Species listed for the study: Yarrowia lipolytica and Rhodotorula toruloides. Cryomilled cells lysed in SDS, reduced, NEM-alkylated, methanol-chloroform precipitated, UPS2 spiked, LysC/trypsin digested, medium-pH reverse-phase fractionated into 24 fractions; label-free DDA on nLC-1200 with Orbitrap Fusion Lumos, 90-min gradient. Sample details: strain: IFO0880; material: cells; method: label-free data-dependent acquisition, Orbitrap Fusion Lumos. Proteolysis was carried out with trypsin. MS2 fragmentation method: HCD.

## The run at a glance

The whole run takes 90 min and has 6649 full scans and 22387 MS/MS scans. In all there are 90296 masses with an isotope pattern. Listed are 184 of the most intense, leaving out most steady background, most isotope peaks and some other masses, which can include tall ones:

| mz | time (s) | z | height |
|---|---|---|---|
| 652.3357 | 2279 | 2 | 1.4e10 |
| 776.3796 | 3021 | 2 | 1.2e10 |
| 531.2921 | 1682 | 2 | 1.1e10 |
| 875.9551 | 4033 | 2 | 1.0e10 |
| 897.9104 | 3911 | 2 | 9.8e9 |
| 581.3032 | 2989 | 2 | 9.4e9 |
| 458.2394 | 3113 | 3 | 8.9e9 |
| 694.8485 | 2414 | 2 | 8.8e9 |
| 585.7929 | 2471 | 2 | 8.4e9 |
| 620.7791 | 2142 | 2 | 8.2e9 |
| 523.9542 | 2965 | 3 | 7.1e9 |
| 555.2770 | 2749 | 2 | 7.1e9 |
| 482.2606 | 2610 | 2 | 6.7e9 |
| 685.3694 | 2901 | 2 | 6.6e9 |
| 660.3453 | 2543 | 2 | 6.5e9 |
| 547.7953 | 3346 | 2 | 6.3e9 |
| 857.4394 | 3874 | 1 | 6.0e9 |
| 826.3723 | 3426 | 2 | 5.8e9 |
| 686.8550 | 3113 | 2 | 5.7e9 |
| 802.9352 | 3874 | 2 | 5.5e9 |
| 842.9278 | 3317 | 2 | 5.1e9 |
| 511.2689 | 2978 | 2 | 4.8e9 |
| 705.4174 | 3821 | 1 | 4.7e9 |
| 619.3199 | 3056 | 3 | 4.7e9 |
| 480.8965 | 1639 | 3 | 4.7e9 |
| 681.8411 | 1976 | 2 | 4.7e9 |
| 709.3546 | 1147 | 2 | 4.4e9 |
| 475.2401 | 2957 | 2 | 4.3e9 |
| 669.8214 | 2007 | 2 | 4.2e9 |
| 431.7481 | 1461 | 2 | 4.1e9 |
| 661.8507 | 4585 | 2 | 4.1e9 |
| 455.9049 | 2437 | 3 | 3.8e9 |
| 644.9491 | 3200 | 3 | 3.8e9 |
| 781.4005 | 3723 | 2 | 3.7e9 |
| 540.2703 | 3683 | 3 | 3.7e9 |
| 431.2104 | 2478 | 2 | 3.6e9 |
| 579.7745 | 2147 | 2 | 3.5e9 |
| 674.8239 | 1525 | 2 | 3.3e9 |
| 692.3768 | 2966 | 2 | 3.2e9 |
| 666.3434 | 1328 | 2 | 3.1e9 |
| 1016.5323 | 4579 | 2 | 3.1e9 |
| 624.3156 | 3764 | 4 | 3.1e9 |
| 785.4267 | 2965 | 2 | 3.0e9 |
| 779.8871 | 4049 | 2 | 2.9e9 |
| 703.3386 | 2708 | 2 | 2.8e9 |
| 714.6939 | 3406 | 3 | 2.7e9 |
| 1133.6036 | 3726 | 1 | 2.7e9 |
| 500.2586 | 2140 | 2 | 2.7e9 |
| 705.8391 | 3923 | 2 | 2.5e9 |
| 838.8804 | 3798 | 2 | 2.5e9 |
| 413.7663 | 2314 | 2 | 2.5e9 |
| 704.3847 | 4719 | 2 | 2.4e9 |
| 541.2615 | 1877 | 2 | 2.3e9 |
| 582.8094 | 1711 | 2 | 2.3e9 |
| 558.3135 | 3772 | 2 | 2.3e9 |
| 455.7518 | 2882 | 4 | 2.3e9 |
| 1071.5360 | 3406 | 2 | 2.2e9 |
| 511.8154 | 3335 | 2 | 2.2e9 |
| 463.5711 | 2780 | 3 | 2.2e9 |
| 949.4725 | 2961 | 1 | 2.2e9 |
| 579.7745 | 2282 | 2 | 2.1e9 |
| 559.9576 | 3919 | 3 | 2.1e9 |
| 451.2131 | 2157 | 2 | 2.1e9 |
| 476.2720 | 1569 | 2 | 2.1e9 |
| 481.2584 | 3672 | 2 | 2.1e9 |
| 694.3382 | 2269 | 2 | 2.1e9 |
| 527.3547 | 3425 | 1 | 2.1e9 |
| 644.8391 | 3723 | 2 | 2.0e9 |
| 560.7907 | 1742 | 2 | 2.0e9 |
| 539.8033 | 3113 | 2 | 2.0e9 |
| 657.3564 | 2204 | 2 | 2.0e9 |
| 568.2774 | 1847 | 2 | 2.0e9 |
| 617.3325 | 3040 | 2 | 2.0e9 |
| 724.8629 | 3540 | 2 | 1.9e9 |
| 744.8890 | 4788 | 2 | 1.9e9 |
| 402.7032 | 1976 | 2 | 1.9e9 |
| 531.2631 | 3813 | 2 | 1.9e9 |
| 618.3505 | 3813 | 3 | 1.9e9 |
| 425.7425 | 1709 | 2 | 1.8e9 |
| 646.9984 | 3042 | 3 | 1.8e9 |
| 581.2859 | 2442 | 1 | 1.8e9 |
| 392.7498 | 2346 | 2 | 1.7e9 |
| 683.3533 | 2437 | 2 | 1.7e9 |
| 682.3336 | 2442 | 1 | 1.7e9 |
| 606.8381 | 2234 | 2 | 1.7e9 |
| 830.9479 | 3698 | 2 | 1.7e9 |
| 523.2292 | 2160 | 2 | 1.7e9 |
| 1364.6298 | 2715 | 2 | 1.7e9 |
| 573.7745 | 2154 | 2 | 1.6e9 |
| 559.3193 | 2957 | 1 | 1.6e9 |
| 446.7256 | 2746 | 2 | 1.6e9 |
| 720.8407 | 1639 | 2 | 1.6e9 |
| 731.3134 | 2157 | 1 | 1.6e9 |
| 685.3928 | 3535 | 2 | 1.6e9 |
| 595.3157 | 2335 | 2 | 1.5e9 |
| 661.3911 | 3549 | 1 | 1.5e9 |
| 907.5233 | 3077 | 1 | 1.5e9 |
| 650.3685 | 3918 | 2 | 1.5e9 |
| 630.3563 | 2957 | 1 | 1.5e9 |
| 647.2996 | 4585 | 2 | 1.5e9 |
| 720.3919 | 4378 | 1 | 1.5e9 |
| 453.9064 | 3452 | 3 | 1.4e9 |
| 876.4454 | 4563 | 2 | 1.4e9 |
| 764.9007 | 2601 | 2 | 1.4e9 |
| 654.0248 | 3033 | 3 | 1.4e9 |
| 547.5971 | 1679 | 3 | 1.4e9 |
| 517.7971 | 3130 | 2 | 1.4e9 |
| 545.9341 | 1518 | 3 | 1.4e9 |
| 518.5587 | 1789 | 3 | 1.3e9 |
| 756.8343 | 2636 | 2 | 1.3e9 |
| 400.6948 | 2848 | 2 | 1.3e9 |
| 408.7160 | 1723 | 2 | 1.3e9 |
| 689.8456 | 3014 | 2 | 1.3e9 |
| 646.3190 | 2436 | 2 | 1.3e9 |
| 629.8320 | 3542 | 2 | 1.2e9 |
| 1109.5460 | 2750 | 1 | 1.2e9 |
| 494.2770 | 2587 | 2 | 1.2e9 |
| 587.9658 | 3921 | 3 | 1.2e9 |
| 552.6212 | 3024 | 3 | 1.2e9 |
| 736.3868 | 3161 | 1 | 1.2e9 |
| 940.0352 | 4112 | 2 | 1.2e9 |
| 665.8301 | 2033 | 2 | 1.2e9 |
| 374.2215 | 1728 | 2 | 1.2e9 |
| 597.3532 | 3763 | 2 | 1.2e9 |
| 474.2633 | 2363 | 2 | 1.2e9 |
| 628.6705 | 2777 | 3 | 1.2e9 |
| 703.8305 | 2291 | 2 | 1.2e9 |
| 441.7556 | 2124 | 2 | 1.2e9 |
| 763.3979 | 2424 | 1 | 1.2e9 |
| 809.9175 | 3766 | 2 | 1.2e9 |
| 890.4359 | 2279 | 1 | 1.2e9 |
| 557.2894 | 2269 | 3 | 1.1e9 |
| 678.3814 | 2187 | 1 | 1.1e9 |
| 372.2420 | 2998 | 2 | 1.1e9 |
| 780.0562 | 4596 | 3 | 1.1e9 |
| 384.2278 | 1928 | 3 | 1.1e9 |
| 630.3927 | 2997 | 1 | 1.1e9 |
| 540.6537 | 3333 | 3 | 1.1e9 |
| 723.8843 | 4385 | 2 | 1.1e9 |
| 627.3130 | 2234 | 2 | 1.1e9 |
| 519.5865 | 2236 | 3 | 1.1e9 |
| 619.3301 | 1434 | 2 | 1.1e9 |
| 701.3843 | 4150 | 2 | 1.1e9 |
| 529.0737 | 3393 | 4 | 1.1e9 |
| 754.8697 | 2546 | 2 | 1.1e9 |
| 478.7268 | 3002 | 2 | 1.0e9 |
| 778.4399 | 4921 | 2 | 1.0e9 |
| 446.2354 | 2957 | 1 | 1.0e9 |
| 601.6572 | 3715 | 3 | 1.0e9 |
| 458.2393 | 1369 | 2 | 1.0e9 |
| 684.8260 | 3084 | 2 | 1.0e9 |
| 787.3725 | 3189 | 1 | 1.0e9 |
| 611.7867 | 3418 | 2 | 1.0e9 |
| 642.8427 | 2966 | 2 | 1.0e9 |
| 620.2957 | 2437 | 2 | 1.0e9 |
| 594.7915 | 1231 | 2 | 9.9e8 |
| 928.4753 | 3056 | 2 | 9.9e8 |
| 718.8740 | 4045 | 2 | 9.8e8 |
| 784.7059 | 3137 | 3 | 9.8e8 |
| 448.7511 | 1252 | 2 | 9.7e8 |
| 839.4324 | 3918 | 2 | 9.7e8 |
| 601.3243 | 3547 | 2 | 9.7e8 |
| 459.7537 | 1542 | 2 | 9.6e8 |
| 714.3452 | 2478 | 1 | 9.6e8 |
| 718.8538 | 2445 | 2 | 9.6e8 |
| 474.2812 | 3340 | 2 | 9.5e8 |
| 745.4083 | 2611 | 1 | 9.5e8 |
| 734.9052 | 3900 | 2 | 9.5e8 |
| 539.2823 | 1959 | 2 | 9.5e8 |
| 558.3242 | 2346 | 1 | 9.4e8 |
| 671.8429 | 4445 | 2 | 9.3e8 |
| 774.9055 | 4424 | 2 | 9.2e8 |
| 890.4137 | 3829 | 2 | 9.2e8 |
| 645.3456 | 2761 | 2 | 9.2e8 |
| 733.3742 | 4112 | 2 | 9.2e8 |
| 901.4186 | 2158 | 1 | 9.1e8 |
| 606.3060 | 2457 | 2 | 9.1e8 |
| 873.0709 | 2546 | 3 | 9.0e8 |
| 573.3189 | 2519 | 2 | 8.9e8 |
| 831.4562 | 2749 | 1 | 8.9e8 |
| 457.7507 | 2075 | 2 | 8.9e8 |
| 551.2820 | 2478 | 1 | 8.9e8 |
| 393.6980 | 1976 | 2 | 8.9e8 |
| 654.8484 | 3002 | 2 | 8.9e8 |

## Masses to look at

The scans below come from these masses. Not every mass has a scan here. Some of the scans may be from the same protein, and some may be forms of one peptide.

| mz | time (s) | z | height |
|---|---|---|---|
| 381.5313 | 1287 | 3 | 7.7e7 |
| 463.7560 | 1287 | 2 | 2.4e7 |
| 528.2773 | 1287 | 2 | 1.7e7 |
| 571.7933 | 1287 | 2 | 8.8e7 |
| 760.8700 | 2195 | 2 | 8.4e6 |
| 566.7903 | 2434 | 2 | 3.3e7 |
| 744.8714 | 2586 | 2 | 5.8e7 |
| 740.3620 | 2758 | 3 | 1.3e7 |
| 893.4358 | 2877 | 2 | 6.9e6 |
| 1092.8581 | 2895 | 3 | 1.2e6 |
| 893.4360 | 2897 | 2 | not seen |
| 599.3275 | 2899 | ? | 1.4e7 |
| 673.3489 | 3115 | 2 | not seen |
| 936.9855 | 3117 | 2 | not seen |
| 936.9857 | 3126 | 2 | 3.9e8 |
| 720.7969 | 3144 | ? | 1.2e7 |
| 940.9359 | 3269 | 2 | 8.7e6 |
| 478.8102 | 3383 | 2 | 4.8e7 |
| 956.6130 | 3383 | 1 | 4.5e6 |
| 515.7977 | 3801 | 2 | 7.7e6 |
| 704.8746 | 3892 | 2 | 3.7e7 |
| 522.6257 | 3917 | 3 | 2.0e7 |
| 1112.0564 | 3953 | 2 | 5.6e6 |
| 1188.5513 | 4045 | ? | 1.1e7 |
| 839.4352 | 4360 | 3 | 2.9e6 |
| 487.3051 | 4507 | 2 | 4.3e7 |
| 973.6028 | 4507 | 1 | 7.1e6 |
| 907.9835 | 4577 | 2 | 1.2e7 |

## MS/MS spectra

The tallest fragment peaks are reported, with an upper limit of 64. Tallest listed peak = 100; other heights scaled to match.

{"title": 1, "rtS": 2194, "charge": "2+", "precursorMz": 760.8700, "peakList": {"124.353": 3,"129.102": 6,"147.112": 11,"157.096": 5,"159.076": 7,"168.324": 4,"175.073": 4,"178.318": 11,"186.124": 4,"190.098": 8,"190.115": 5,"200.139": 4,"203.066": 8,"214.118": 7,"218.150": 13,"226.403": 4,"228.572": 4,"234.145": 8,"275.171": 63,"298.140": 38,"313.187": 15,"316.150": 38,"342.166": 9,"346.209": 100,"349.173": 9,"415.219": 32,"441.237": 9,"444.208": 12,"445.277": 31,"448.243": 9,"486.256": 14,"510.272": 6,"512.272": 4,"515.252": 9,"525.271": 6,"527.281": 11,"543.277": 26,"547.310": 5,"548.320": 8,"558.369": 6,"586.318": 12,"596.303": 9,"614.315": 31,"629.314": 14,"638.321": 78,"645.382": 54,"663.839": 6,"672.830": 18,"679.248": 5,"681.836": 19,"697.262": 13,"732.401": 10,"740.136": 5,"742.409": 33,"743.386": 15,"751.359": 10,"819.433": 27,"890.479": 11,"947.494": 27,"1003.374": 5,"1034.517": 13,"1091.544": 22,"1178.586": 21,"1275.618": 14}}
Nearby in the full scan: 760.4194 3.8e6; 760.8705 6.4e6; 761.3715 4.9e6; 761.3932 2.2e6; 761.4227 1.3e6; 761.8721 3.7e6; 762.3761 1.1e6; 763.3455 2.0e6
Putative peptide: SASPSGSGASSPPYLR
Probability: 99%
Protein: FGENESH: predicted gene_12.102 protein (FGENESH: predicted gene_12.102, A0A0K3CSB8)
Fragment assignments: y13^2+ = 638.321, y5 = 645.382, y7 = 819.433, y9 = 947.494, y11 = 1091.544, y12 = 1178.586, y14^2+ = 681.836, y14-H2O^2+ = 672.830, y13 = 1275.618, y13-H2O^2+ = 629.314, y10 = 1034.517, y8 = 890.479, y6 = 732.401, y4 = 548.320, b2 = 159.076

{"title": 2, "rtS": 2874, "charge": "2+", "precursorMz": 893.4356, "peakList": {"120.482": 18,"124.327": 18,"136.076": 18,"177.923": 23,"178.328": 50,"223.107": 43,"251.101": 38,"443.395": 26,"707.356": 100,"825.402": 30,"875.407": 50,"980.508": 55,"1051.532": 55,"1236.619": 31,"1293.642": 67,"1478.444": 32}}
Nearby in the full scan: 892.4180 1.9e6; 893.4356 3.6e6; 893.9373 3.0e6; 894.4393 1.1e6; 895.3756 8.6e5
Putative peptide: SYIEGNAASQADVAVYK
Probability: 90%
Protein: Elongation factor 1-beta (B0I71DRAFT_130399, A0A1D8NMS5, Yarrowia lipolytica)
Fragment assignments: y13 = 1293.642, y9 = 980.508, y10 = 1051.532, a2 = 223.107, b2 = 251.101, y12 = 1236.619, immonium Y = 136.076

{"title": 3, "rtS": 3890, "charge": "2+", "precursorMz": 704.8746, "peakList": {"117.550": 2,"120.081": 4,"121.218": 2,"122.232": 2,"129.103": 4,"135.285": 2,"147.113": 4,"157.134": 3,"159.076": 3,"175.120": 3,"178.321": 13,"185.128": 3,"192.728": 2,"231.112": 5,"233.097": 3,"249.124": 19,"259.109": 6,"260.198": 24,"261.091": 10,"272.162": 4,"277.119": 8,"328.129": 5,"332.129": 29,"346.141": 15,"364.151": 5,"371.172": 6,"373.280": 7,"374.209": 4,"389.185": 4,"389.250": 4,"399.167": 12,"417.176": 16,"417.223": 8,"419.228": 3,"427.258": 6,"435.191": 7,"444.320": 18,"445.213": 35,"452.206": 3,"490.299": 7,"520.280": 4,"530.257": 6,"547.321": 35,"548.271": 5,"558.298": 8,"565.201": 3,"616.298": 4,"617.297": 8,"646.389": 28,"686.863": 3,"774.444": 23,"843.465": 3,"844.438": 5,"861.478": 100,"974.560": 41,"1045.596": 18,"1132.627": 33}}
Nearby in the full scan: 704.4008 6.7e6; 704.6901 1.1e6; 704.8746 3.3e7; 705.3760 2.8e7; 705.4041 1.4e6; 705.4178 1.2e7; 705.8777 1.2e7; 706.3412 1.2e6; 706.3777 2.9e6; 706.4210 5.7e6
Putative peptide: EFSALSQVGTLTR
Probability: 99%
Protein: Proteophosphoglycan ppg4 (AAT19DRAFT_12934, A0A2T0AD27)
Fragment assignments: y8 = 861.478, y9 = 974.560, y5 = 547.321, y11 = 1132.627, y6 = 646.389, y7 = 774.444, a2 = 249.124, y10 = 1045.596, b4-H2O = 417.176, b3-H2O = 346.141, y11-NH3^2+ = 558.298, b2 = 277.119, b6-H2O = 617.297, b4 = 435.191, y4 = 490.299, b2-H2O = 259.109, b5-H2O = 530.257, y8-NH3 = 844.438, b5 = 548.271, b3 = 364.151, immonium F = 120.081, a5 = 520.280, internal SAL = 272.162, y3 = 389.250, y1 = 175.120, y8-H2O = 843.465, internal FSAL = 419.228, internal AL-CO = 157.134, internal AL = 185.128, internal SA = 159.076

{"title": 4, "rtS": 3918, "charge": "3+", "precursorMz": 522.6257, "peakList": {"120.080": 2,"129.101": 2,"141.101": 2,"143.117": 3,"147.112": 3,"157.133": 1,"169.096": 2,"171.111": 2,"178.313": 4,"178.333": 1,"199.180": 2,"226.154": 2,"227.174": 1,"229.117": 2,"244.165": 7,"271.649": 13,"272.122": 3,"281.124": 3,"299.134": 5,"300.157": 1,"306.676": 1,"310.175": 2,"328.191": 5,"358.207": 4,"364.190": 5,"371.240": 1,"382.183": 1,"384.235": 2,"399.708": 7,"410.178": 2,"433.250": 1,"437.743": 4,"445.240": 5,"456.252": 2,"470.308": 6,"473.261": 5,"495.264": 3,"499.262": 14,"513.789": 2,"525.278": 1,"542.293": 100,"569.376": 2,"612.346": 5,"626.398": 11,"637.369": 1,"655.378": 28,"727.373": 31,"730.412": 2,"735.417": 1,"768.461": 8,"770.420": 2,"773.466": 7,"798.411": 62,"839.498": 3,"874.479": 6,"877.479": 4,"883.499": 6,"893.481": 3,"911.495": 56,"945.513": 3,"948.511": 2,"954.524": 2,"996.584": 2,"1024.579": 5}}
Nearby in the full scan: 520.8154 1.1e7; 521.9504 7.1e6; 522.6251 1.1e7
Putative peptide: RAGVDLDALLPSNPK
Probability: 99%
Protein: Proteophosphoglycan ppg4 (AAT19DRAFT_12934, A0A2T0AD27)
Fragment assignments: y5 = 542.293, b8 = 798.411, b9 = 911.495, b7 = 727.373, y6 = 655.378, b5 = 499.262, y5^2+ = 271.649, y7 = 768.461, b8^2+ = 399.708, y2 = 244.165, a9 = 883.499, internal PSN = 299.134, b6 = 612.346, b10 = 1024.579, y6^2+ = 328.191, b7^2+ = 364.190, y4 = 445.240, y3 = 358.207, internal GVD = 272.122, y8 = 839.498, b9-H2O = 893.481, y1 = 147.112, internal PSN-H2O = 281.124, b4 = 384.235, internal LL-CO = 199.180, a8 = 770.420, y9 = 954.524, b9^2+ = 456.252, internal DL = 229.117, y1-H2O = 129.101, y2-H2O = 226.154, a10 = 996.584, y6-H2O = 637.369, internal LL = 227.174, b6^2+ = 306.676, internal LDA = 300.157

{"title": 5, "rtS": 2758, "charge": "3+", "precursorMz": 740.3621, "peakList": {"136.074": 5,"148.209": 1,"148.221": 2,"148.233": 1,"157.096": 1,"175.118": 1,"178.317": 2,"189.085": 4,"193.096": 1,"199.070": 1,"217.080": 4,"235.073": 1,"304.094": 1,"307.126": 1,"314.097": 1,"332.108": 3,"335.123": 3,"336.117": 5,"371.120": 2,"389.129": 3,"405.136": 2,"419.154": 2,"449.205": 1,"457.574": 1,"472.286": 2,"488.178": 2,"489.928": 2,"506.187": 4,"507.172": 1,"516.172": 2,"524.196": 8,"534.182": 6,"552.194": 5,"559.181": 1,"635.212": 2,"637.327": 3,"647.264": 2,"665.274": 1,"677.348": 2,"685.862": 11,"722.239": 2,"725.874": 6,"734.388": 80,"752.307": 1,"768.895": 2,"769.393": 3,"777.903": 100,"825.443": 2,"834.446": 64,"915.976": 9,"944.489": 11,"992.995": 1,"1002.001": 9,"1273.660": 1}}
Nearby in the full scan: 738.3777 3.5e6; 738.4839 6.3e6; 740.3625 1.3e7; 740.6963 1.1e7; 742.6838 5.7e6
Putative peptide: SEDGYISPPPQYQERPLSR
Probability: 99%
Protein: Proteophosphoglycan ppg4 (AAT19DRAFT_12934, A0A2T0AD27)
Fragment assignments: y13^2+ = 777.903, y12^2+ = 734.388, y14^2+ = 834.446, y11^2+ = 685.862, y16^2+ = 944.489, y17^2+ = 1002.001, y15^2+ = 915.976, a5 = 524.196, y12-NH3^2+ = 725.874, b5-H2O = 534.182, immonium Y = 136.074, b5 = 552.194, internal DGY = 336.117, b2 = 217.080, a2 = 189.085, y10^2+ = 637.327, b4 = 389.129, y13-NH3^2+ = 769.393, b3 = 332.108, y13-H2O^2+ = 768.895, b4-H2O = 371.120, b6-H2O = 647.264, y4 = 472.286, y14-H2O^2+ = 825.443, y11-NH3^2+ = 677.348, internal DGYI = 449.205, b6 = 665.274, y1 = 175.118, b3-H2O = 314.097, y17-H2O^2+ = 992.995, y10 = 1273.660, b7 = 752.307, b2-H2O = 199.070

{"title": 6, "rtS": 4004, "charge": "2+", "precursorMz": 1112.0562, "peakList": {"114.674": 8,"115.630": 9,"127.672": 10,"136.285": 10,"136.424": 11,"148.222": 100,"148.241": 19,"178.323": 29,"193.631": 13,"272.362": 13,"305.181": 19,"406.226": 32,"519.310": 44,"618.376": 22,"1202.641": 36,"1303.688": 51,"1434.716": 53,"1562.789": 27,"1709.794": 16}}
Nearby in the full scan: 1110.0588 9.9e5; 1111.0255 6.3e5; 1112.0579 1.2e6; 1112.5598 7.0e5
Putative peptide: ATLNNFQMTENNNLVITSAK
Probability: 90%
Protein: Fimbrin (FGENESH: predicted gene_16.53, A0A0K3CV51)
Fragment assignments: y13 = 1434.716, y12 = 1303.688, y5 = 519.310, y11 = 1202.641, y4 = 406.226, y14 = 1562.789, y6 = 618.376, y3 = 305.181

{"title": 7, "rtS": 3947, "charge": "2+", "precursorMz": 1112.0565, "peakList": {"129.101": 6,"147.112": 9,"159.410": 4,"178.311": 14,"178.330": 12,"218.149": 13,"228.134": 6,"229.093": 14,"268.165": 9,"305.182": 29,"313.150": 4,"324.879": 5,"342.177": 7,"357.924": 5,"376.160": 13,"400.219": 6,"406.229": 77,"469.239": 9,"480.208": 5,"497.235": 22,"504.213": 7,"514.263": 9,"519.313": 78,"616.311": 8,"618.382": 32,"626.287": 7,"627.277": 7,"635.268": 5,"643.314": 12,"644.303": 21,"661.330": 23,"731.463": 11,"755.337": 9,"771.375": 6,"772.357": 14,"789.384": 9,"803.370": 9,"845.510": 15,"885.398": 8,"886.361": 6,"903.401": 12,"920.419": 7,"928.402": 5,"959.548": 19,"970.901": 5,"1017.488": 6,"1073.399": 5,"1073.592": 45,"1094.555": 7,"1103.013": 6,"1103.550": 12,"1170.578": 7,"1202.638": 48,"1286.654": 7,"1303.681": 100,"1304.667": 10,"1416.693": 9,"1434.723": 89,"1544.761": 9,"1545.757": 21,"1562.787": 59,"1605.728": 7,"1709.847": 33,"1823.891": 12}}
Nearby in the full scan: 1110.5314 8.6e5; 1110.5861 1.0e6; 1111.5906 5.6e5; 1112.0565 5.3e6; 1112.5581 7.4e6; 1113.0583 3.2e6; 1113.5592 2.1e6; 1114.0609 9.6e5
The same precursor as scan 6. Shared peaks include that scan's y3, y4, y5, y6, y11, y12, y13 and y14.
Putative peptide: ATLNNFQMTENNNLVITSAK
Probability: 99%
Protein: Fimbrin (FGENESH: predicted gene_16.53, A0A0K3CV51)
Fragment assignments: y12 = 1303.681, y13 = 1434.723, y5 = 519.313, y4 = 406.229, y14 = 1562.787, y11 = 1202.638, y10 = 1073.592, y15 = 1709.847, y6 = 618.382, y3 = 305.182, b6 = 661.330, b5-NH3 = 497.235, y14-NH3 = 1545.757, b6-NH3 = 644.303, y9 = 959.548, y8 = 845.510, b7-NH3 = 772.357, internal NN = 229.093, internal NNF = 376.160, y2 = 218.149, b6-H2O = 643.314, prec-NH3^2+ = 1103.550, y16 = 1823.891, b8-NH3 = 903.401, y7 = 731.463, b5 = 514.263, y14-H2O = 1544.761, y1 = 147.112, b3-H2O = 268.165, b7 = 789.384, internal LNN = 342.177, y12-NH3 = 1286.654, b8 = 920.419, b14 = 1605.728, b7-H2O = 771.375, internal LN = 228.134, y1-H2O = 129.101, b4 = 400.219, y18-NH3^2+ = 1017.488

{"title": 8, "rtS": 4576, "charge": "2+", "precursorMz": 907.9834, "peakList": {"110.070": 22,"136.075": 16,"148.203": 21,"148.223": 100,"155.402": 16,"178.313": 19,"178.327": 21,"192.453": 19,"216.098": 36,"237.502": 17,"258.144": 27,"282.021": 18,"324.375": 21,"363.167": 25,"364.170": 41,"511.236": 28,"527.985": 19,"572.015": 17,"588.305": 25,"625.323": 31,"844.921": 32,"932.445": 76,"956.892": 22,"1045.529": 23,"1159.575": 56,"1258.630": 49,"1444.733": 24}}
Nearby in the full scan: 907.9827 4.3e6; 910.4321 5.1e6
Putative peptide: SLGLSVVNIGATDLNEGR
Probability: 90%
Protein: Fimbrin (FGENESH: predicted gene_16.53, A0A0K3CV51)
Fragment assignments: y9 = 932.445, y11 = 1159.575, y12 = 1258.630, b3 = 258.144, y5 = 588.305, y14 = 1444.733, y10 = 1045.529

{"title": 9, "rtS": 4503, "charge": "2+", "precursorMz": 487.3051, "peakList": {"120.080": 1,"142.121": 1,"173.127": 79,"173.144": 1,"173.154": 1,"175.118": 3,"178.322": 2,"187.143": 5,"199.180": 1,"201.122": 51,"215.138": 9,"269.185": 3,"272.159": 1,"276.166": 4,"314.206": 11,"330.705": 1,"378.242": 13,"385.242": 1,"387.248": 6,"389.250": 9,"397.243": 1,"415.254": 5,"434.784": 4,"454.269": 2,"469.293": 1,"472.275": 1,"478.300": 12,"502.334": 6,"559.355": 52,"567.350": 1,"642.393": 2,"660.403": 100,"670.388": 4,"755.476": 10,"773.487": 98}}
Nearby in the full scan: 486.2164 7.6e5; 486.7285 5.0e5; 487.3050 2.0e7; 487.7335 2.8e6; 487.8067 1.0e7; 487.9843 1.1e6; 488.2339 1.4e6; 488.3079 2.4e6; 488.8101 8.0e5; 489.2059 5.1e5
Putative peptide: SLLTGLLTR
Probability: 99%
Protein: non-specific serine/threonine protein kinase (AAT19DRAFT_11459, A0A2S9ZWU0)
Fragment assignments: y6 = 660.403, y7 = 773.487, a2 = 173.127, y5 = 559.355, b2 = 201.122, y7-H2O^2+ = 378.242, prec-H2O^2+ = 478.300, b3 = 314.206, y7-H2O = 755.476, y3 = 389.250, internal LT = 215.138, y7^2+ = 387.248, y4 = 502.334, internal LT-CO = 187.143, b4 = 415.254, y2 = 276.166, y8-H2O^2+ = 434.784, y1 = 175.118, y6-H2O = 642.393, b5-H2O = 454.269, b4-H2O = 397.243, internal LTG = 272.159, y6^2+ = 330.705, internal LLTG = 385.242, b6-H2O = 567.350, b5 = 472.275

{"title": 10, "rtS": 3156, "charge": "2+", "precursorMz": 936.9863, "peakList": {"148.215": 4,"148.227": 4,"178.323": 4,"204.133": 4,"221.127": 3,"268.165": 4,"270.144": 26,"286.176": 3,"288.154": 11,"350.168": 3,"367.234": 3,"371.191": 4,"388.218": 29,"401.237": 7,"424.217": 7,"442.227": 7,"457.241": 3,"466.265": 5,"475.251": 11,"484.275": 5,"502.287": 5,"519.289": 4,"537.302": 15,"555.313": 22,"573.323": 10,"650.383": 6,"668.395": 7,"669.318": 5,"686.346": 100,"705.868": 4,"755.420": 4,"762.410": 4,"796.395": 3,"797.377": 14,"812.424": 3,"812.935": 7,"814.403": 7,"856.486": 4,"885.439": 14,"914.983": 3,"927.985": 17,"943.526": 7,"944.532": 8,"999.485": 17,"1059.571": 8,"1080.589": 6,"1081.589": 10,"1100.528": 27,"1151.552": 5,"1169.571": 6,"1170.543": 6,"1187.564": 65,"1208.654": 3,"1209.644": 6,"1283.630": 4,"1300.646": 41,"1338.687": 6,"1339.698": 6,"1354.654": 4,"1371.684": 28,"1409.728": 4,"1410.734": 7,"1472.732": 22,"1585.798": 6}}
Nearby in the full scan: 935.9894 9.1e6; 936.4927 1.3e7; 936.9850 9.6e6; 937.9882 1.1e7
Putative peptide: STVLTALSTNAQPNSPSGK
Probability: 99%
Protein: Fimbrin (FGENESH: predicted gene_16.53, A0A0K3CV51)
Fragment assignments: y7 = 686.346, y12 = 1187.564, y13 = 1300.646, y4 = 388.218, y14 = 1371.684, y11 = 1100.528, b3-H2O = 270.144, b6-H2O = 555.313, y15 = 1472.732, y10 = 999.485, prec-H2O^2+ = 927.985, y8-NH3 = 797.377, y9 = 885.439, b3 = 288.154, y5 = 475.251, b6 = 573.323, b11 = 1059.571, b7-H2O = 668.395, y8 = 814.403, b4 = 401.237, y12-NH3 = 1170.543, y16 = 1585.798, b5-H2O = 484.275, b5 = 502.287, y7-NH3 = 669.318, b8-H2O = 755.420, internal LTA-H2O = 268.165, y13-NH3 = 1283.630, y4-NH3 = 371.191, y14-NH3 = 1354.654, y2 = 204.133, y8-H2O = 796.395, internal LTA = 286.176, y5-H2O = 457.241
Probable second peptide in the scan: TFTLAEQHSQAAINAIR (2+), giving b3 = 350.168, y9 = 943.526, y10 = 1080.589, y11 = 1208.654

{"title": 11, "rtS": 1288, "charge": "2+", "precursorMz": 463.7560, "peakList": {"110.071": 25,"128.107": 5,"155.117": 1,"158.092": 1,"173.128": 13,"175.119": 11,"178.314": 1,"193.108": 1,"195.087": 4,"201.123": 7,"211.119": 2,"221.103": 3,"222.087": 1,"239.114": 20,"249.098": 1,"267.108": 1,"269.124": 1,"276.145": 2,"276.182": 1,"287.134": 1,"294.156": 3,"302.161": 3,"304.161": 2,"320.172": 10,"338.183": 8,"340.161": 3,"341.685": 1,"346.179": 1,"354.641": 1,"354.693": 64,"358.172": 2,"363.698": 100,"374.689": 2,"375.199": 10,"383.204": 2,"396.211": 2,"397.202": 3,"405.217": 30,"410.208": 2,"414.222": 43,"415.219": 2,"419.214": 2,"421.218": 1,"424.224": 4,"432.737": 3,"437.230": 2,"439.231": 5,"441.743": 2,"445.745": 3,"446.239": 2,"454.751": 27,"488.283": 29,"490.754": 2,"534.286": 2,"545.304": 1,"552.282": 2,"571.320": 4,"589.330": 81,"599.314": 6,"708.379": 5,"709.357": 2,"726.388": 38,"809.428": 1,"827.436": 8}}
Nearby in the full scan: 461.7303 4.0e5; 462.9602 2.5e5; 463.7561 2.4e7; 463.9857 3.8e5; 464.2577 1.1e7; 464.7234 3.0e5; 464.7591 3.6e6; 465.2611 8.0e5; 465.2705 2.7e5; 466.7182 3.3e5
Putative peptide: VTHTLAER
Probability: 99%
Protein: non-specific serine/threonine protein kinase (AAT19DRAFT_11459, A0A2S9ZWU0)
Fragment assignments: y6^2+ = 363.698, y5 = 589.330, y6-H2O^2+ = 354.693, y7^2+ = 414.222, y6 = 726.388, y7-H2O^2+ = 405.217, y4 = 488.283, prec-H2O^2+ = 454.751, immonium H = 110.071, internal TH = 239.114, a2 = 173.128, y1 = 175.119, y3 = 375.199, b3-H2O = 320.172, b3 = 338.183, y7 = 827.436, b2 = 201.123, y6-H2O = 708.379, b4 = 439.231, y5-H2O = 571.320, internal THT = 340.161, internal TH-H2O = 221.103, internal TLAE = 415.219, y2 = 304.161, y3-NH3 = 358.172, y6-NH3 = 709.357, internal TH-CO = 211.119, b4-H2O = 421.218, y2-NH3 = 287.134, y1-NH3 = 158.092, y7-H2O = 809.428

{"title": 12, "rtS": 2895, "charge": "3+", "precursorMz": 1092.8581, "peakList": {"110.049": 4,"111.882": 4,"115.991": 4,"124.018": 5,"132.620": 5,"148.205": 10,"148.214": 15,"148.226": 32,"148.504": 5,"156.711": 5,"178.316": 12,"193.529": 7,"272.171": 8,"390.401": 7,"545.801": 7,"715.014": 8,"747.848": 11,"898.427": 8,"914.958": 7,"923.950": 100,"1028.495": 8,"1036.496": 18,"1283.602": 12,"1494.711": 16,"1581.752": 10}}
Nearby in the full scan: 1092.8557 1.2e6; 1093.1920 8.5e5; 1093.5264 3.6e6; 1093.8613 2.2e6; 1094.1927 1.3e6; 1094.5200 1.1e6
Putative peptide: SASSTVTPTSANTPQPPASPNPSTSDSSGPPVPR
Probability: 60%
Other contenders: none of these, probability 40%
Protein: non-specific serine/threonine protein kinase (AAT19DRAFT_11459, A0A2S9ZWU0), if the peptide is right
Fragment assignments: y19^2+ = 923.950, y21^2+ = 1036.496, y15 = 1494.711, y13 = 1283.602, y15^2+ = 747.848, y16 = 1581.752, y2 = 272.171, y19-H2O^2+ = 914.958

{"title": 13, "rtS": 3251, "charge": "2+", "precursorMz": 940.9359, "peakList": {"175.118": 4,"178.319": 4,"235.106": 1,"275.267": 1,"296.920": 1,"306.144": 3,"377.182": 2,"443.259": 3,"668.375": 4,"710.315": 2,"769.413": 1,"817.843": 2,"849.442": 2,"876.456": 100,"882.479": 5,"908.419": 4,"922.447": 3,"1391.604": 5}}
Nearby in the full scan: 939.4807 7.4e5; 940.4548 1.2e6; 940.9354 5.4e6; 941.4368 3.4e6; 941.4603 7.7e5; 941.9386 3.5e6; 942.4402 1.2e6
Putative peptide: unknown

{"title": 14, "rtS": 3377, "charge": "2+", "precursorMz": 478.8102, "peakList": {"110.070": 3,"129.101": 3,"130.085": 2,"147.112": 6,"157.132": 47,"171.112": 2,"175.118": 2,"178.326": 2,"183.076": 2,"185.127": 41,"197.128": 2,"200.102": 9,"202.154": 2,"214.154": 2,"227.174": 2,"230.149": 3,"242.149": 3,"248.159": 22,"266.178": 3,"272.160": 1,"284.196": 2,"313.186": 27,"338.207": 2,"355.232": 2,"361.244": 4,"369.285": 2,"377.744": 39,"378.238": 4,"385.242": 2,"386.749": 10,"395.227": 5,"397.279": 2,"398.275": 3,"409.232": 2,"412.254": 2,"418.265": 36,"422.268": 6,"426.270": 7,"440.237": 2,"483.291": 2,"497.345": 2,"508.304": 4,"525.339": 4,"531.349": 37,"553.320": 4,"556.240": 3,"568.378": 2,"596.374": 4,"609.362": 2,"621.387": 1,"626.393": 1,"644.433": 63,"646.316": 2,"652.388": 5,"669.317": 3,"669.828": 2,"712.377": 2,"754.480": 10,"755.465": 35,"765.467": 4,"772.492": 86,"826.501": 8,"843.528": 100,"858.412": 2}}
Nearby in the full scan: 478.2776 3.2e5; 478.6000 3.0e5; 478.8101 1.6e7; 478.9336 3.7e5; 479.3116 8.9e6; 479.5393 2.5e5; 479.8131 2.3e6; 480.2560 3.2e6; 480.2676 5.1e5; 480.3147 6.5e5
Putative peptide: IAQLLGITK
Probability: 99%
Protein: 3'(2'),5'-bisphosphate nucleotidase (FGENESH: predicted gene_13.209, A0A0K3CNG3)
Fragment assignments: y8 = 843.528, y7 = 772.492, y6 = 644.433, a2 = 157.132, b2 = 185.127, y7-H2O^2+ = 377.744, y5 = 531.349, y4 = 418.265, y7-NH3 = 755.465, b3 = 313.186, y2 = 248.159, y7-H2O = 754.480, y7^2+ = 386.749, internal AQ = 200.102, y8-NH3 = 826.501, b4 = 426.270, y8^2+ = 422.268, y1 = 147.112, y7-NH3^2+ = 378.238, y3 = 361.244, b6 = 596.374, internal QL = 242.149, y1-H2O = 129.101, y2-H2O = 230.149, a4 = 398.275, y5^2+ = 266.178, y1-NH3 = 130.085, internal QLL = 355.232, internal QL-CO = 214.154, internal LL = 227.174, internal LGIT = 385.242, internal LLG = 284.196, internal QLLG = 412.254, internal LLGI = 397.279, internal LG = 171.112, a6 = 568.378, internal GIT = 272.160

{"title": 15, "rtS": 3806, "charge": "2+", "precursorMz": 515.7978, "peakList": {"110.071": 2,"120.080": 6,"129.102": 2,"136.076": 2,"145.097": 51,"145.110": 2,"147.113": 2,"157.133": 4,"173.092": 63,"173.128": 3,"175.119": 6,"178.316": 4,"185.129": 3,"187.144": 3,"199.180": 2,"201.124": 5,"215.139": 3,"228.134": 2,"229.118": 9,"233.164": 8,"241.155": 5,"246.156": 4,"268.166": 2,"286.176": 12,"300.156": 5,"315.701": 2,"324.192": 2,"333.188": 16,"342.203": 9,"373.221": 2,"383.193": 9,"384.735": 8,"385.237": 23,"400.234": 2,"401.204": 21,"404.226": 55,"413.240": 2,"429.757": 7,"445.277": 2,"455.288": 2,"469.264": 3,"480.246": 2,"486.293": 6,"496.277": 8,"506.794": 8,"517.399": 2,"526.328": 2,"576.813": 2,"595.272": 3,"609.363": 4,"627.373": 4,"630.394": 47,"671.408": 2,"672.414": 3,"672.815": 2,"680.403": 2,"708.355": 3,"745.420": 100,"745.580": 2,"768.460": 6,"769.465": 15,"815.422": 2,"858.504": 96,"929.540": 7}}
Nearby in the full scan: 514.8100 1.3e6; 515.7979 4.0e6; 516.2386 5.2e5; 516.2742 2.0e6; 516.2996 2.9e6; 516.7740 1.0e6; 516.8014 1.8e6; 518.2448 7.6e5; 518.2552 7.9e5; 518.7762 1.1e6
Putative peptide: TALDLLASAR
Probability: 99%
Protein: Chromatin remodeling complex subunit (AAT19DRAFT_16000, A0A2T0A5F8)
Fragment assignments: y7 = 745.420, y8 = 858.504, b2 = 173.092, y4 = 404.226, a2 = 145.097, y6 = 630.394, b4 = 401.204, y3 = 333.188, b3 = 286.176, internal LDL = 342.203, internal LD = 229.118, b4-H2O = 383.193, b5-H2O = 496.277, prec-H2O^2+ = 506.794, y9 = 929.540, y8^2+ = 429.757, y1 = 175.119, internal LD-CO = 201.124, internal ALD = 300.156, b6 = 627.373, y2 = 246.156, internal AL-CO = 157.133, b6-H2O = 609.363, internal AL = 185.129, b3-H2O = 268.166, internal LDLL = 455.288, y6^2+ = 315.701, internal ALDL = 413.240, b7-H2O = 680.403

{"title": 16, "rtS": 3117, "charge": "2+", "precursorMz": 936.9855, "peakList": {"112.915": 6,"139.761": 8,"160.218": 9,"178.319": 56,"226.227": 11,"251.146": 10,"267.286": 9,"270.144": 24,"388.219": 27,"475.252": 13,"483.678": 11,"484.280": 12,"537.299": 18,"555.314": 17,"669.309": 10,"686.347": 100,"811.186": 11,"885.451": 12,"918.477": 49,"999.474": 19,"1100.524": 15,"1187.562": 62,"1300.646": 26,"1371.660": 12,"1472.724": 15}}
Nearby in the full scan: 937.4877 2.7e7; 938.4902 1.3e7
The same precursor as scan 10. The peaks in common include scan 10's y7, y9, y10, y11, y12, y13, y14 and y15.
Putative peptide: STVLTALSTNAQPNSPSGK
Probability: 99%
Protein: Fimbrin (FGENESH: predicted gene_16.53, A0A0K3CV51)
Fragment assignments: y7 = 686.347, y12 = 1187.562, y4 = 388.219, y13 = 1300.646, b3-H2O = 270.144, y10 = 999.474, b6-H2O = 555.314, y15 = 1472.724, y11 = 1100.524, y5 = 475.252, b5-H2O = 484.280, y9 = 885.451, y14 = 1371.660, y7-NH3 = 669.309

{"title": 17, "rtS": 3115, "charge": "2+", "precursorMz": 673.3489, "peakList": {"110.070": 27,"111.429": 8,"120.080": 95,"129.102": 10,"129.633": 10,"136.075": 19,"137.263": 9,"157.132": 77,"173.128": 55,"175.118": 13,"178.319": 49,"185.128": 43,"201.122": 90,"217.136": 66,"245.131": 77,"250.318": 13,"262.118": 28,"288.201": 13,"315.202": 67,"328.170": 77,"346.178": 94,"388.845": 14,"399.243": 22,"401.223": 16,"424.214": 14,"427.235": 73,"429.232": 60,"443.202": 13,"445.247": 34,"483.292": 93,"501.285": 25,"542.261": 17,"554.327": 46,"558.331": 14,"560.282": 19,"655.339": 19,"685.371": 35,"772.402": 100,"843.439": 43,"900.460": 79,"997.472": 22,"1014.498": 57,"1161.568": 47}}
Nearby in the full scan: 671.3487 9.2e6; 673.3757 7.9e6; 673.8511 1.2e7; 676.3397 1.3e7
Putative peptide: ALFNGASMAPAPAK
Probability: 99%
Protein: Chromatin remodeling complex subunit (AAT19DRAFT_16000, A0A2T0A5F8)
Fragment assignments: y8 = 772.402, immonium F = 120.080, y5 = 483.292, y2-NH3 = 201.122, y10 = 900.460, a2 = 157.132, y3 = 315.202, y11 = 1014.498, y12 = 1161.568, y6 = 554.327, y9 = 843.439, b2 = 185.128, y7 = 685.371, internal FN = 262.118, y11-NH3 = 997.472, y1-H2O = 129.102

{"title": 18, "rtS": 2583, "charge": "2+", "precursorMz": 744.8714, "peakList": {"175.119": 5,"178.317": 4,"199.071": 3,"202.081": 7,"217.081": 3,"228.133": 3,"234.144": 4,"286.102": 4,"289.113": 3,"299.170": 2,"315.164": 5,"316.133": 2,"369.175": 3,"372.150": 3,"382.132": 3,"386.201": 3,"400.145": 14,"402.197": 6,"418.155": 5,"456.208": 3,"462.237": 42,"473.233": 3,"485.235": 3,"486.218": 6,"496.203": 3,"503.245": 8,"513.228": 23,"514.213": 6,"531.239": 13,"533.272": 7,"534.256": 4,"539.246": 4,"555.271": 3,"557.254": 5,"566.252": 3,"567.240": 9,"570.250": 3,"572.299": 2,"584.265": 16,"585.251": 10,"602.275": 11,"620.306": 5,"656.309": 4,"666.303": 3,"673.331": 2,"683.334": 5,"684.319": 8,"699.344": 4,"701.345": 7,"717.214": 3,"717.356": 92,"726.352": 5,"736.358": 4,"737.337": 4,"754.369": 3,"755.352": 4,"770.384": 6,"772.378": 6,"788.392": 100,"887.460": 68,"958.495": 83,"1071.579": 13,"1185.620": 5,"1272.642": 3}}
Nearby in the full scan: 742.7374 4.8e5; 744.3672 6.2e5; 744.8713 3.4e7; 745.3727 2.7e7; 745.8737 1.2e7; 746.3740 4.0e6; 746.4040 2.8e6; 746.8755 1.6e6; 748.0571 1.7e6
Putative peptide: ESSNLAVAPSAPMSK
Probability: 99%
Protein: Uncharacterized protein (FGENESH: predicted gene_2.436, A0A0K3CE06)
Fragment assignments: y8 = 788.392, y7 = 717.356, y10 = 958.495, y9 = 887.460, y4 = 462.237, b5-H2O = 513.228, b6-H2O = 584.265, b4-H2O = 400.145, b5 = 531.239, y11 = 1071.579, b6 = 602.275, b6-NH3 = 585.251, b7-NH3 = 684.319, a5 = 503.245, b7 = 701.345, y5 = 533.272, internal SN = 202.081, y8-H2O = 770.384, b8 = 772.378, b5-NH3 = 514.213, internal SSNL = 402.197, b4 = 418.155, b7-H2O = 683.334, y6 = 620.306, internal SNL = 315.164, y12 = 1185.620, b8-NH3 = 755.352, y2 = 234.144, y7-H2O = 699.344, prec-NH3^2+ = 736.358, b3-H2O = 286.102, b2 = 217.081, b8-H2O = 754.369, y13 = 1272.642, internal SNLA = 386.201, internal NL = 228.133, b2-H2O = 199.071, internal SSN = 289.113, internal PMS = 316.133, internal NLA = 299.170

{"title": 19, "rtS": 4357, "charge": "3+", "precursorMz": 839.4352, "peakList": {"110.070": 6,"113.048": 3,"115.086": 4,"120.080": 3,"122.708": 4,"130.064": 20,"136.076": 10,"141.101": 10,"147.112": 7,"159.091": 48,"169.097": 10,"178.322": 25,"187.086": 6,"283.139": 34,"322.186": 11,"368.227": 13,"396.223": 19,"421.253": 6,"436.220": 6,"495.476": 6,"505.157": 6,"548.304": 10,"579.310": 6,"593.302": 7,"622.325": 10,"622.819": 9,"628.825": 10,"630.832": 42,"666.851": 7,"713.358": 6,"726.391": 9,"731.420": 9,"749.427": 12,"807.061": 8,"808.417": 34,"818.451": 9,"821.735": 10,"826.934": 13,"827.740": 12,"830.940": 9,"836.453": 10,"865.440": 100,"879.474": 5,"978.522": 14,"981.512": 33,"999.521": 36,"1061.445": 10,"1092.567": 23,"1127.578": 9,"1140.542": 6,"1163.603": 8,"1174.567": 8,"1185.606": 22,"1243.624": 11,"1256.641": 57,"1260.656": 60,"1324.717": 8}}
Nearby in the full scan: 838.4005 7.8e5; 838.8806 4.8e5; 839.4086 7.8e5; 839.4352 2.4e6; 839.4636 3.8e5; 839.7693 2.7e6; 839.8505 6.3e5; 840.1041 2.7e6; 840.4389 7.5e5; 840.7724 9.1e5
Putative peptide: ALHVQSLSYWAPANIGPYSQSVK
Probability: 99%
Protein: Diphthine--ammonia ligase (FGENESH: predicted gene_13.238, A0A0K3CPB8)
Fragment assignments: y8 = 865.440, y12 = 1260.656, b11 = 1256.641, immonium W = 159.091, y12^2+ = 630.832, b9 = 999.521, internal PAN = 283.139, y7 = 808.417, b9-H2O = 981.512, y10 = 1092.567, b10 = 1185.606, internal PANI = 396.223, y9 = 978.522, b7 = 749.427, y12-NH3 = 1243.624, b3 = 322.186, y5 = 548.304, y12-NH3^2+ = 622.325, immonium Y = 136.076, b11^2+ = 628.825, b8 = 836.453, internal AP-CO = 141.101, internal AP = 169.097, b7-H2O = 731.420, b8-H2O = 818.451, y11 = 1163.603, y1 = 147.112, b10^2+ = 593.302, immonium H = 110.070, b4 = 421.253

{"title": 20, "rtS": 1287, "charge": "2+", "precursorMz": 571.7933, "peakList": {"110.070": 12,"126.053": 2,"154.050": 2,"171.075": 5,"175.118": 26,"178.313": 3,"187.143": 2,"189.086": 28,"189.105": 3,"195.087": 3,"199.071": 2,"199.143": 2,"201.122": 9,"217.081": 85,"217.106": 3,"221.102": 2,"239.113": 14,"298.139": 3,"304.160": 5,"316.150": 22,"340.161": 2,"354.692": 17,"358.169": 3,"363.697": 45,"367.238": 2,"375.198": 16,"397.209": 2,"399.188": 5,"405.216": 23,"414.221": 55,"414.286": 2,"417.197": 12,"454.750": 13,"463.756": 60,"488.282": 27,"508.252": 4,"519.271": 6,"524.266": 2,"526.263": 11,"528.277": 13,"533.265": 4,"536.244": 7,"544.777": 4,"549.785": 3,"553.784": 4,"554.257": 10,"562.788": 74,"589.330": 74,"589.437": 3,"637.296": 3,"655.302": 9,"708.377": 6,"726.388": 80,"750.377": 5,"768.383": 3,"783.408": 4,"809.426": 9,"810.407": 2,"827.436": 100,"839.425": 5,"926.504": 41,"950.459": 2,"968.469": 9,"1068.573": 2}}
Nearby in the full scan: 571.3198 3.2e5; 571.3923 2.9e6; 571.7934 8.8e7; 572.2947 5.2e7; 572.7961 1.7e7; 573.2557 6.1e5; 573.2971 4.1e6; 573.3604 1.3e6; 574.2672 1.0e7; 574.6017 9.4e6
Compared with scan 11, the neutral mass is about 216.07 Da heavier. The two peak together, so the shorter may have broken off the longer in the ion source. The peaks in common include that scan's y2, y3, y4, y5, y6, y6^2+, y7 and y7^2+. Shifted by that mass: scan 11's b2 to 417.197 (b4 here), b3 to 554.257 (b5 here), b4 to 655.302 (b6 here).
Putative peptide: SEVTHTLAER
Probability: 99%
Protein: non-specific serine/threonine protein kinase (AAT19DRAFT_11459, A0A2S9ZWU0)
Fragment assignments: y7 = 827.436, b2 = 217.081, y6 = 726.388, y5 = 589.330, prec-H2O^2+ = 562.788, y8^2+ = 463.756, y7^2+ = 414.221, y6^2+ = 363.697, y8 = 926.504, a2 = 189.086, y4 = 488.282, y1 = 175.118, y7-H2O^2+ = 405.216, b3 = 316.150, y6-H2O^2+ = 354.692, y3 = 375.198, internal TH = 239.113, y9^2+ = 528.277, y8-H2O^2+ = 454.750, immonium H = 110.070, b4 = 417.197, a5 = 526.263, b5 = 554.257, b6 = 655.302, y7-H2O = 809.426, b9 = 968.469, internal VT = 201.122, b5-H2O = 536.244, y6-H2O = 708.377, y9-H2O^2+ = 519.271, y2 = 304.160, b8 = 839.425, b7-H2O = 750.377, b4-H2O = 399.188, b6-H2O = 637.296, b3-H2O = 298.139, b7 = 768.383, y3-NH3 = 358.169, y7-NH3 = 810.407, internal TH-H2O = 221.102, internal THT = 340.161, b9-H2O = 950.459, b2-H2O = 199.071

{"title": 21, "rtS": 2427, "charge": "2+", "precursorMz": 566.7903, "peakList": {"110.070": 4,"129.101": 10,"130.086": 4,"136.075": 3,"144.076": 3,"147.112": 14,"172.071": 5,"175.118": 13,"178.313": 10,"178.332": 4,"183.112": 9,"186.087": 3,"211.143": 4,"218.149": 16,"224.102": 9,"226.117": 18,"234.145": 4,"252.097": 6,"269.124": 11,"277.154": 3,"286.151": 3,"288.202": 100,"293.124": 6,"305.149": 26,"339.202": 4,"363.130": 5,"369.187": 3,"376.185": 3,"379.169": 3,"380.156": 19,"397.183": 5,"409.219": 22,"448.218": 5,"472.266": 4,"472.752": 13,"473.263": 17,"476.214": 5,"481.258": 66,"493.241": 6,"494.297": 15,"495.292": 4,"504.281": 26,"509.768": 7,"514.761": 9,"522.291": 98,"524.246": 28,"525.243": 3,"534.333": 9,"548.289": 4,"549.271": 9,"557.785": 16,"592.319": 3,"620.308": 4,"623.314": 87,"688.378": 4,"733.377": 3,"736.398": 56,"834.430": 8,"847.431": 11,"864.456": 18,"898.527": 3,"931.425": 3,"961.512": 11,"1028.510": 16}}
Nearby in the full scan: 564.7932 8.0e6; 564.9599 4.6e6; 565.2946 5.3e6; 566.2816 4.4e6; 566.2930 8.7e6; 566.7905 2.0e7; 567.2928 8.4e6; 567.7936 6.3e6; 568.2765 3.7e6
Putative peptide: NGPQIVDYAR
Probability: 99%
Protein: Proteophosphoglycan ppg4 (AAT19DRAFT_12934, A0A2T0AD27)
Fragment assignments: y5 = 623.314, y8^2+ = 481.258, y6 = 736.398, y4 = 524.246, y3 = 409.219, b4-NH3 = 380.156, y7 = 864.456, internal PQ = 226.117, prec-H2O^2+ = 557.785, y1 = 175.118, y8 = 961.512, y7-NH3 = 847.431, b3 = 269.124, y9^2+ = 509.768, b3-NH3 = 252.097, b5-NH3 = 493.241, b2 = 172.071, b4 = 397.183, internal PQI = 339.202, a2 = 144.076, a4 = 369.187, b4-H2O = 379.169, immonium Y = 136.075

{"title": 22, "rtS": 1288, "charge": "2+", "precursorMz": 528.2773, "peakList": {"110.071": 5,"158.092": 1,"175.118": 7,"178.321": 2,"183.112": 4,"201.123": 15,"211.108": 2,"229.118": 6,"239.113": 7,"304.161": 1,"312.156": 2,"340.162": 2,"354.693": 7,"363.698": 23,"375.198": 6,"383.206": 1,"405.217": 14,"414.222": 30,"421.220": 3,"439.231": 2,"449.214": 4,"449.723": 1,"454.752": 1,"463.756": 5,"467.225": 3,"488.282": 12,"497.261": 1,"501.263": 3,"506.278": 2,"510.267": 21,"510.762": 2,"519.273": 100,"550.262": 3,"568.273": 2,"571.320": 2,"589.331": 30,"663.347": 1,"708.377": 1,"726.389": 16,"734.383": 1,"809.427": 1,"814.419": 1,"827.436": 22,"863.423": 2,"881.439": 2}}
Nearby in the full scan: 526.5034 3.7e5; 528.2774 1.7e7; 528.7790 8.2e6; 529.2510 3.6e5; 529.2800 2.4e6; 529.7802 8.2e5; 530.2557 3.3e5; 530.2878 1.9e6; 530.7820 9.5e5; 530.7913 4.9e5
Relative to scan 20, the neutral mass is about 87.03 Da lighter. The two peak together, so the shorter may have broken off the longer in the ion source. The peaks in common include scan 20's y3, y4, y5, y6, y6^2+, y7, y7^2+ and y8^2+. Moved by the same mass: scan 20's b3 to 229.118 (b2 here), b5 to 467.225 (b4 here), b6 to 568.273 (b5 here), b9 to 881.439 (b8 here).
Putative peptide: EVTHTLAER
Probability: 99%
Protein: non-specific serine/threonine protein kinase (AAT19DRAFT_11459, A0A2S9ZWU0)
Fragment assignments: prec-H2O^2+ = 519.273, y5 = 589.331, y7^2+ = 414.222, y6^2+ = 363.698, y7 = 827.436, y6 = 726.389, a2 = 201.123, y7-H2O^2+ = 405.217, y4 = 488.282, y1 = 175.118, y6-H2O^2+ = 354.693, internal TH = 239.113, y3 = 375.198, b2 = 229.118, y8^2+ = 463.756, immonium H = 110.071, b4-H2O = 449.214, b4 = 467.225, b5-H2O = 550.262, b5 = 568.273, y5-H2O = 571.320, b3-H2O = 312.156, a4 = 439.231, b2-H2O = 211.108, b8-H2O = 863.423, b8 = 881.439, internal THT = 340.162, y6-H2O = 708.377, y8-H2O^2+ = 454.752, y2 = 304.161, b7-H2O = 734.383, y1-NH3 = 158.092, b6-H2O = 663.347, y7-H2O = 809.427

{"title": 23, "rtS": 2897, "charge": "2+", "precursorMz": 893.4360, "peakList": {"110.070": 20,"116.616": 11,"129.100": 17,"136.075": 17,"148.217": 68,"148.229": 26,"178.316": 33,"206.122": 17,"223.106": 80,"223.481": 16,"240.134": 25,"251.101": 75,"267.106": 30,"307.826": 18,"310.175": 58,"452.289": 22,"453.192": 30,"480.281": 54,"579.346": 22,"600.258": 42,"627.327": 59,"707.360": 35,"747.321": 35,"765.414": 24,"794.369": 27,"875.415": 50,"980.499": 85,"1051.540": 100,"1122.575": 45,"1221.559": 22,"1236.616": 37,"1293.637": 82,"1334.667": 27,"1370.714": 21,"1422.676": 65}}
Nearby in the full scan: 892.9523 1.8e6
The same precursor as scan 2 and at about the same time. Recurring here: that scan's b2, y9, y10, y12 and y13.
Putative peptide: SYIEGNAASQADVAVYK
Probability: 99%
Protein: Elongation factor 1-beta (B0I71DRAFT_130399, A0A1D8NMS5, Yarrowia lipolytica)
Fragment assignments: y10 = 1051.540, y9 = 980.499, y13 = 1293.637, a2 = 223.106, b2 = 251.101, y14 = 1422.676, y2 = 310.175, y4 = 480.281, y11 = 1122.575, y12 = 1236.616, y7 = 765.414, y5 = 579.346, y1-H2O = 129.100, immonium Y = 136.075

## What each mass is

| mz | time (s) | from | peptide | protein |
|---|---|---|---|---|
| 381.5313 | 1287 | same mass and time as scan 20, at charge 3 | SEVTHTLAER | non-specific serine/threonine protein kinase (A0A2S9ZWU0) |
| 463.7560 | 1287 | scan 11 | VTHTLAER | non-specific serine/threonine protein kinase (A0A2S9ZWU0) |
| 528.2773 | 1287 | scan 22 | EVTHTLAER | non-specific serine/threonine protein kinase (A0A2S9ZWU0) |
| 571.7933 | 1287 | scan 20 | SEVTHTLAER | non-specific serine/threonine protein kinase (A0A2S9ZWU0) |
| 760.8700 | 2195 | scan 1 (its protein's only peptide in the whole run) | SASPSGSGASSPPYLR | FGENESH: predicted gene_12.102 protein (A0A0K3CSB8) (rests on one peptide) |
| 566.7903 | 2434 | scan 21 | NGPQIVDYAR | Proteophosphoglycan ppg4 (A0A2T0AD27) |
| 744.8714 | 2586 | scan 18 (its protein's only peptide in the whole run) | ESSNLAVAPSAPMSK | Uncharacterized protein (A0A0K3CE06) (rests on one peptide) |
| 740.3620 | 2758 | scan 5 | SEDGYISPPPQYQERPLSR | Proteophosphoglycan ppg4 (A0A2T0AD27) |
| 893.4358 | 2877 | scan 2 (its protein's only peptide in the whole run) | SYIEGNAASQADVAVYK | Elongation factor 1-beta (A0A1D8NMS5) (rests on one peptide) |
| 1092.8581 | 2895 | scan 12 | SASSTVTPTSANTPQPPASPNPSTSDSSGPPVPR (uncertain) | non-specific serine/threonine protein kinase (A0A2S9ZWU0), if the peptide is right |
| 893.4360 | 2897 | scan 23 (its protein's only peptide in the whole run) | SYIEGNAASQADVAVYK | Elongation factor 1-beta (A0A1D8NMS5) (rests on one peptide) |
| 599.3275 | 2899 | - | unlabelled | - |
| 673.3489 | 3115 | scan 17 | ALFNGASMAPAPAK | Chromatin remodeling complex subunit (A0A2T0A5F8) |
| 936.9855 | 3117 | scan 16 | STVLTALSTNAQPNSPSGK | Fimbrin (A0A0K3CV51) |
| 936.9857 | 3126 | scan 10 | STVLTALSTNAQPNSPSGK | Fimbrin (A0A0K3CV51) |
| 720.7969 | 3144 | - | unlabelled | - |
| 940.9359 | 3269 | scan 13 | unlabelled | - |
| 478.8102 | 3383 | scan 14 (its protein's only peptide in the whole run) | IAQLLGITK | 3'(2'),5'-bisphosphate nucleotidase (A0A0K3CNG3) (rests on one peptide) |
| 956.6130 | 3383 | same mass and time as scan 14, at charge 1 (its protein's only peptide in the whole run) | IAQLLGITK | 3'(2'),5'-bisphosphate nucleotidase (A0A0K3CNG3) (rests on one peptide) |
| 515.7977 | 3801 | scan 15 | TALDLLASAR | Chromatin remodeling complex subunit (A0A2T0A5F8) |
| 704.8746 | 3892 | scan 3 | EFSALSQVGTLTR | Proteophosphoglycan ppg4 (A0A2T0AD27) |
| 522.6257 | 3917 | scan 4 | RAGVDLDALLPSNPK | Proteophosphoglycan ppg4 (A0A2T0AD27) |
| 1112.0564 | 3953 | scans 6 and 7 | ATLNNFQMTENNNLVITSAK | Fimbrin (A0A0K3CV51) |
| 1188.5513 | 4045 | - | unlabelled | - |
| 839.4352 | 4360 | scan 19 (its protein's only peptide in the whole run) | ALHVQSLSYWAPANIGPYSQSVK | Diphthine--ammonia ligase (A0A0K3CPB8) (rests on one peptide) |
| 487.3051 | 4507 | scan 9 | SLLTGLLTR | non-specific serine/threonine protein kinase (A0A2S9ZWU0) |
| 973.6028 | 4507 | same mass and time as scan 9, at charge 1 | SLLTGLLTR | non-specific serine/threonine protein kinase (A0A2S9ZWU0) |
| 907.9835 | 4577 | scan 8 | SLGLSVVNIGATDLNEGR | Fimbrin (A0A0K3CV51) |

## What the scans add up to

- Scans 3, 4, 5 and 21: 4 peptides of Proteophosphoglycan ppg4 (AAT19DRAFT_12934, A0A2T0AD27). These scans cover residues 99-108, 232-250, 322-334 and 1007-1021 of its 1235 residues.
- Scans 6, 7, 8, 10 and 16: 3 peptides of Fimbrin (FGENESH: predicted gene_16.53, A0A0K3CV51). These scans cover residues 39-57 and 234-271 of its 672 residues.
- Scans 9, 11, 20 and 22: 4 peptides of non-specific serine/threonine protein kinase (AAT19DRAFT_11459, A0A2S9ZWU0). These scans cover residues 257-266 and 444-452 of its 547 residues. Scan 12 may belong here too.
- Scans 15 and 17: 2 peptides of Chromatin remodeling complex subunit (AAT19DRAFT_16000, A0A2T0A5F8). These scans cover residues 1643-1652 and 1894-1907 of its 1986 residues.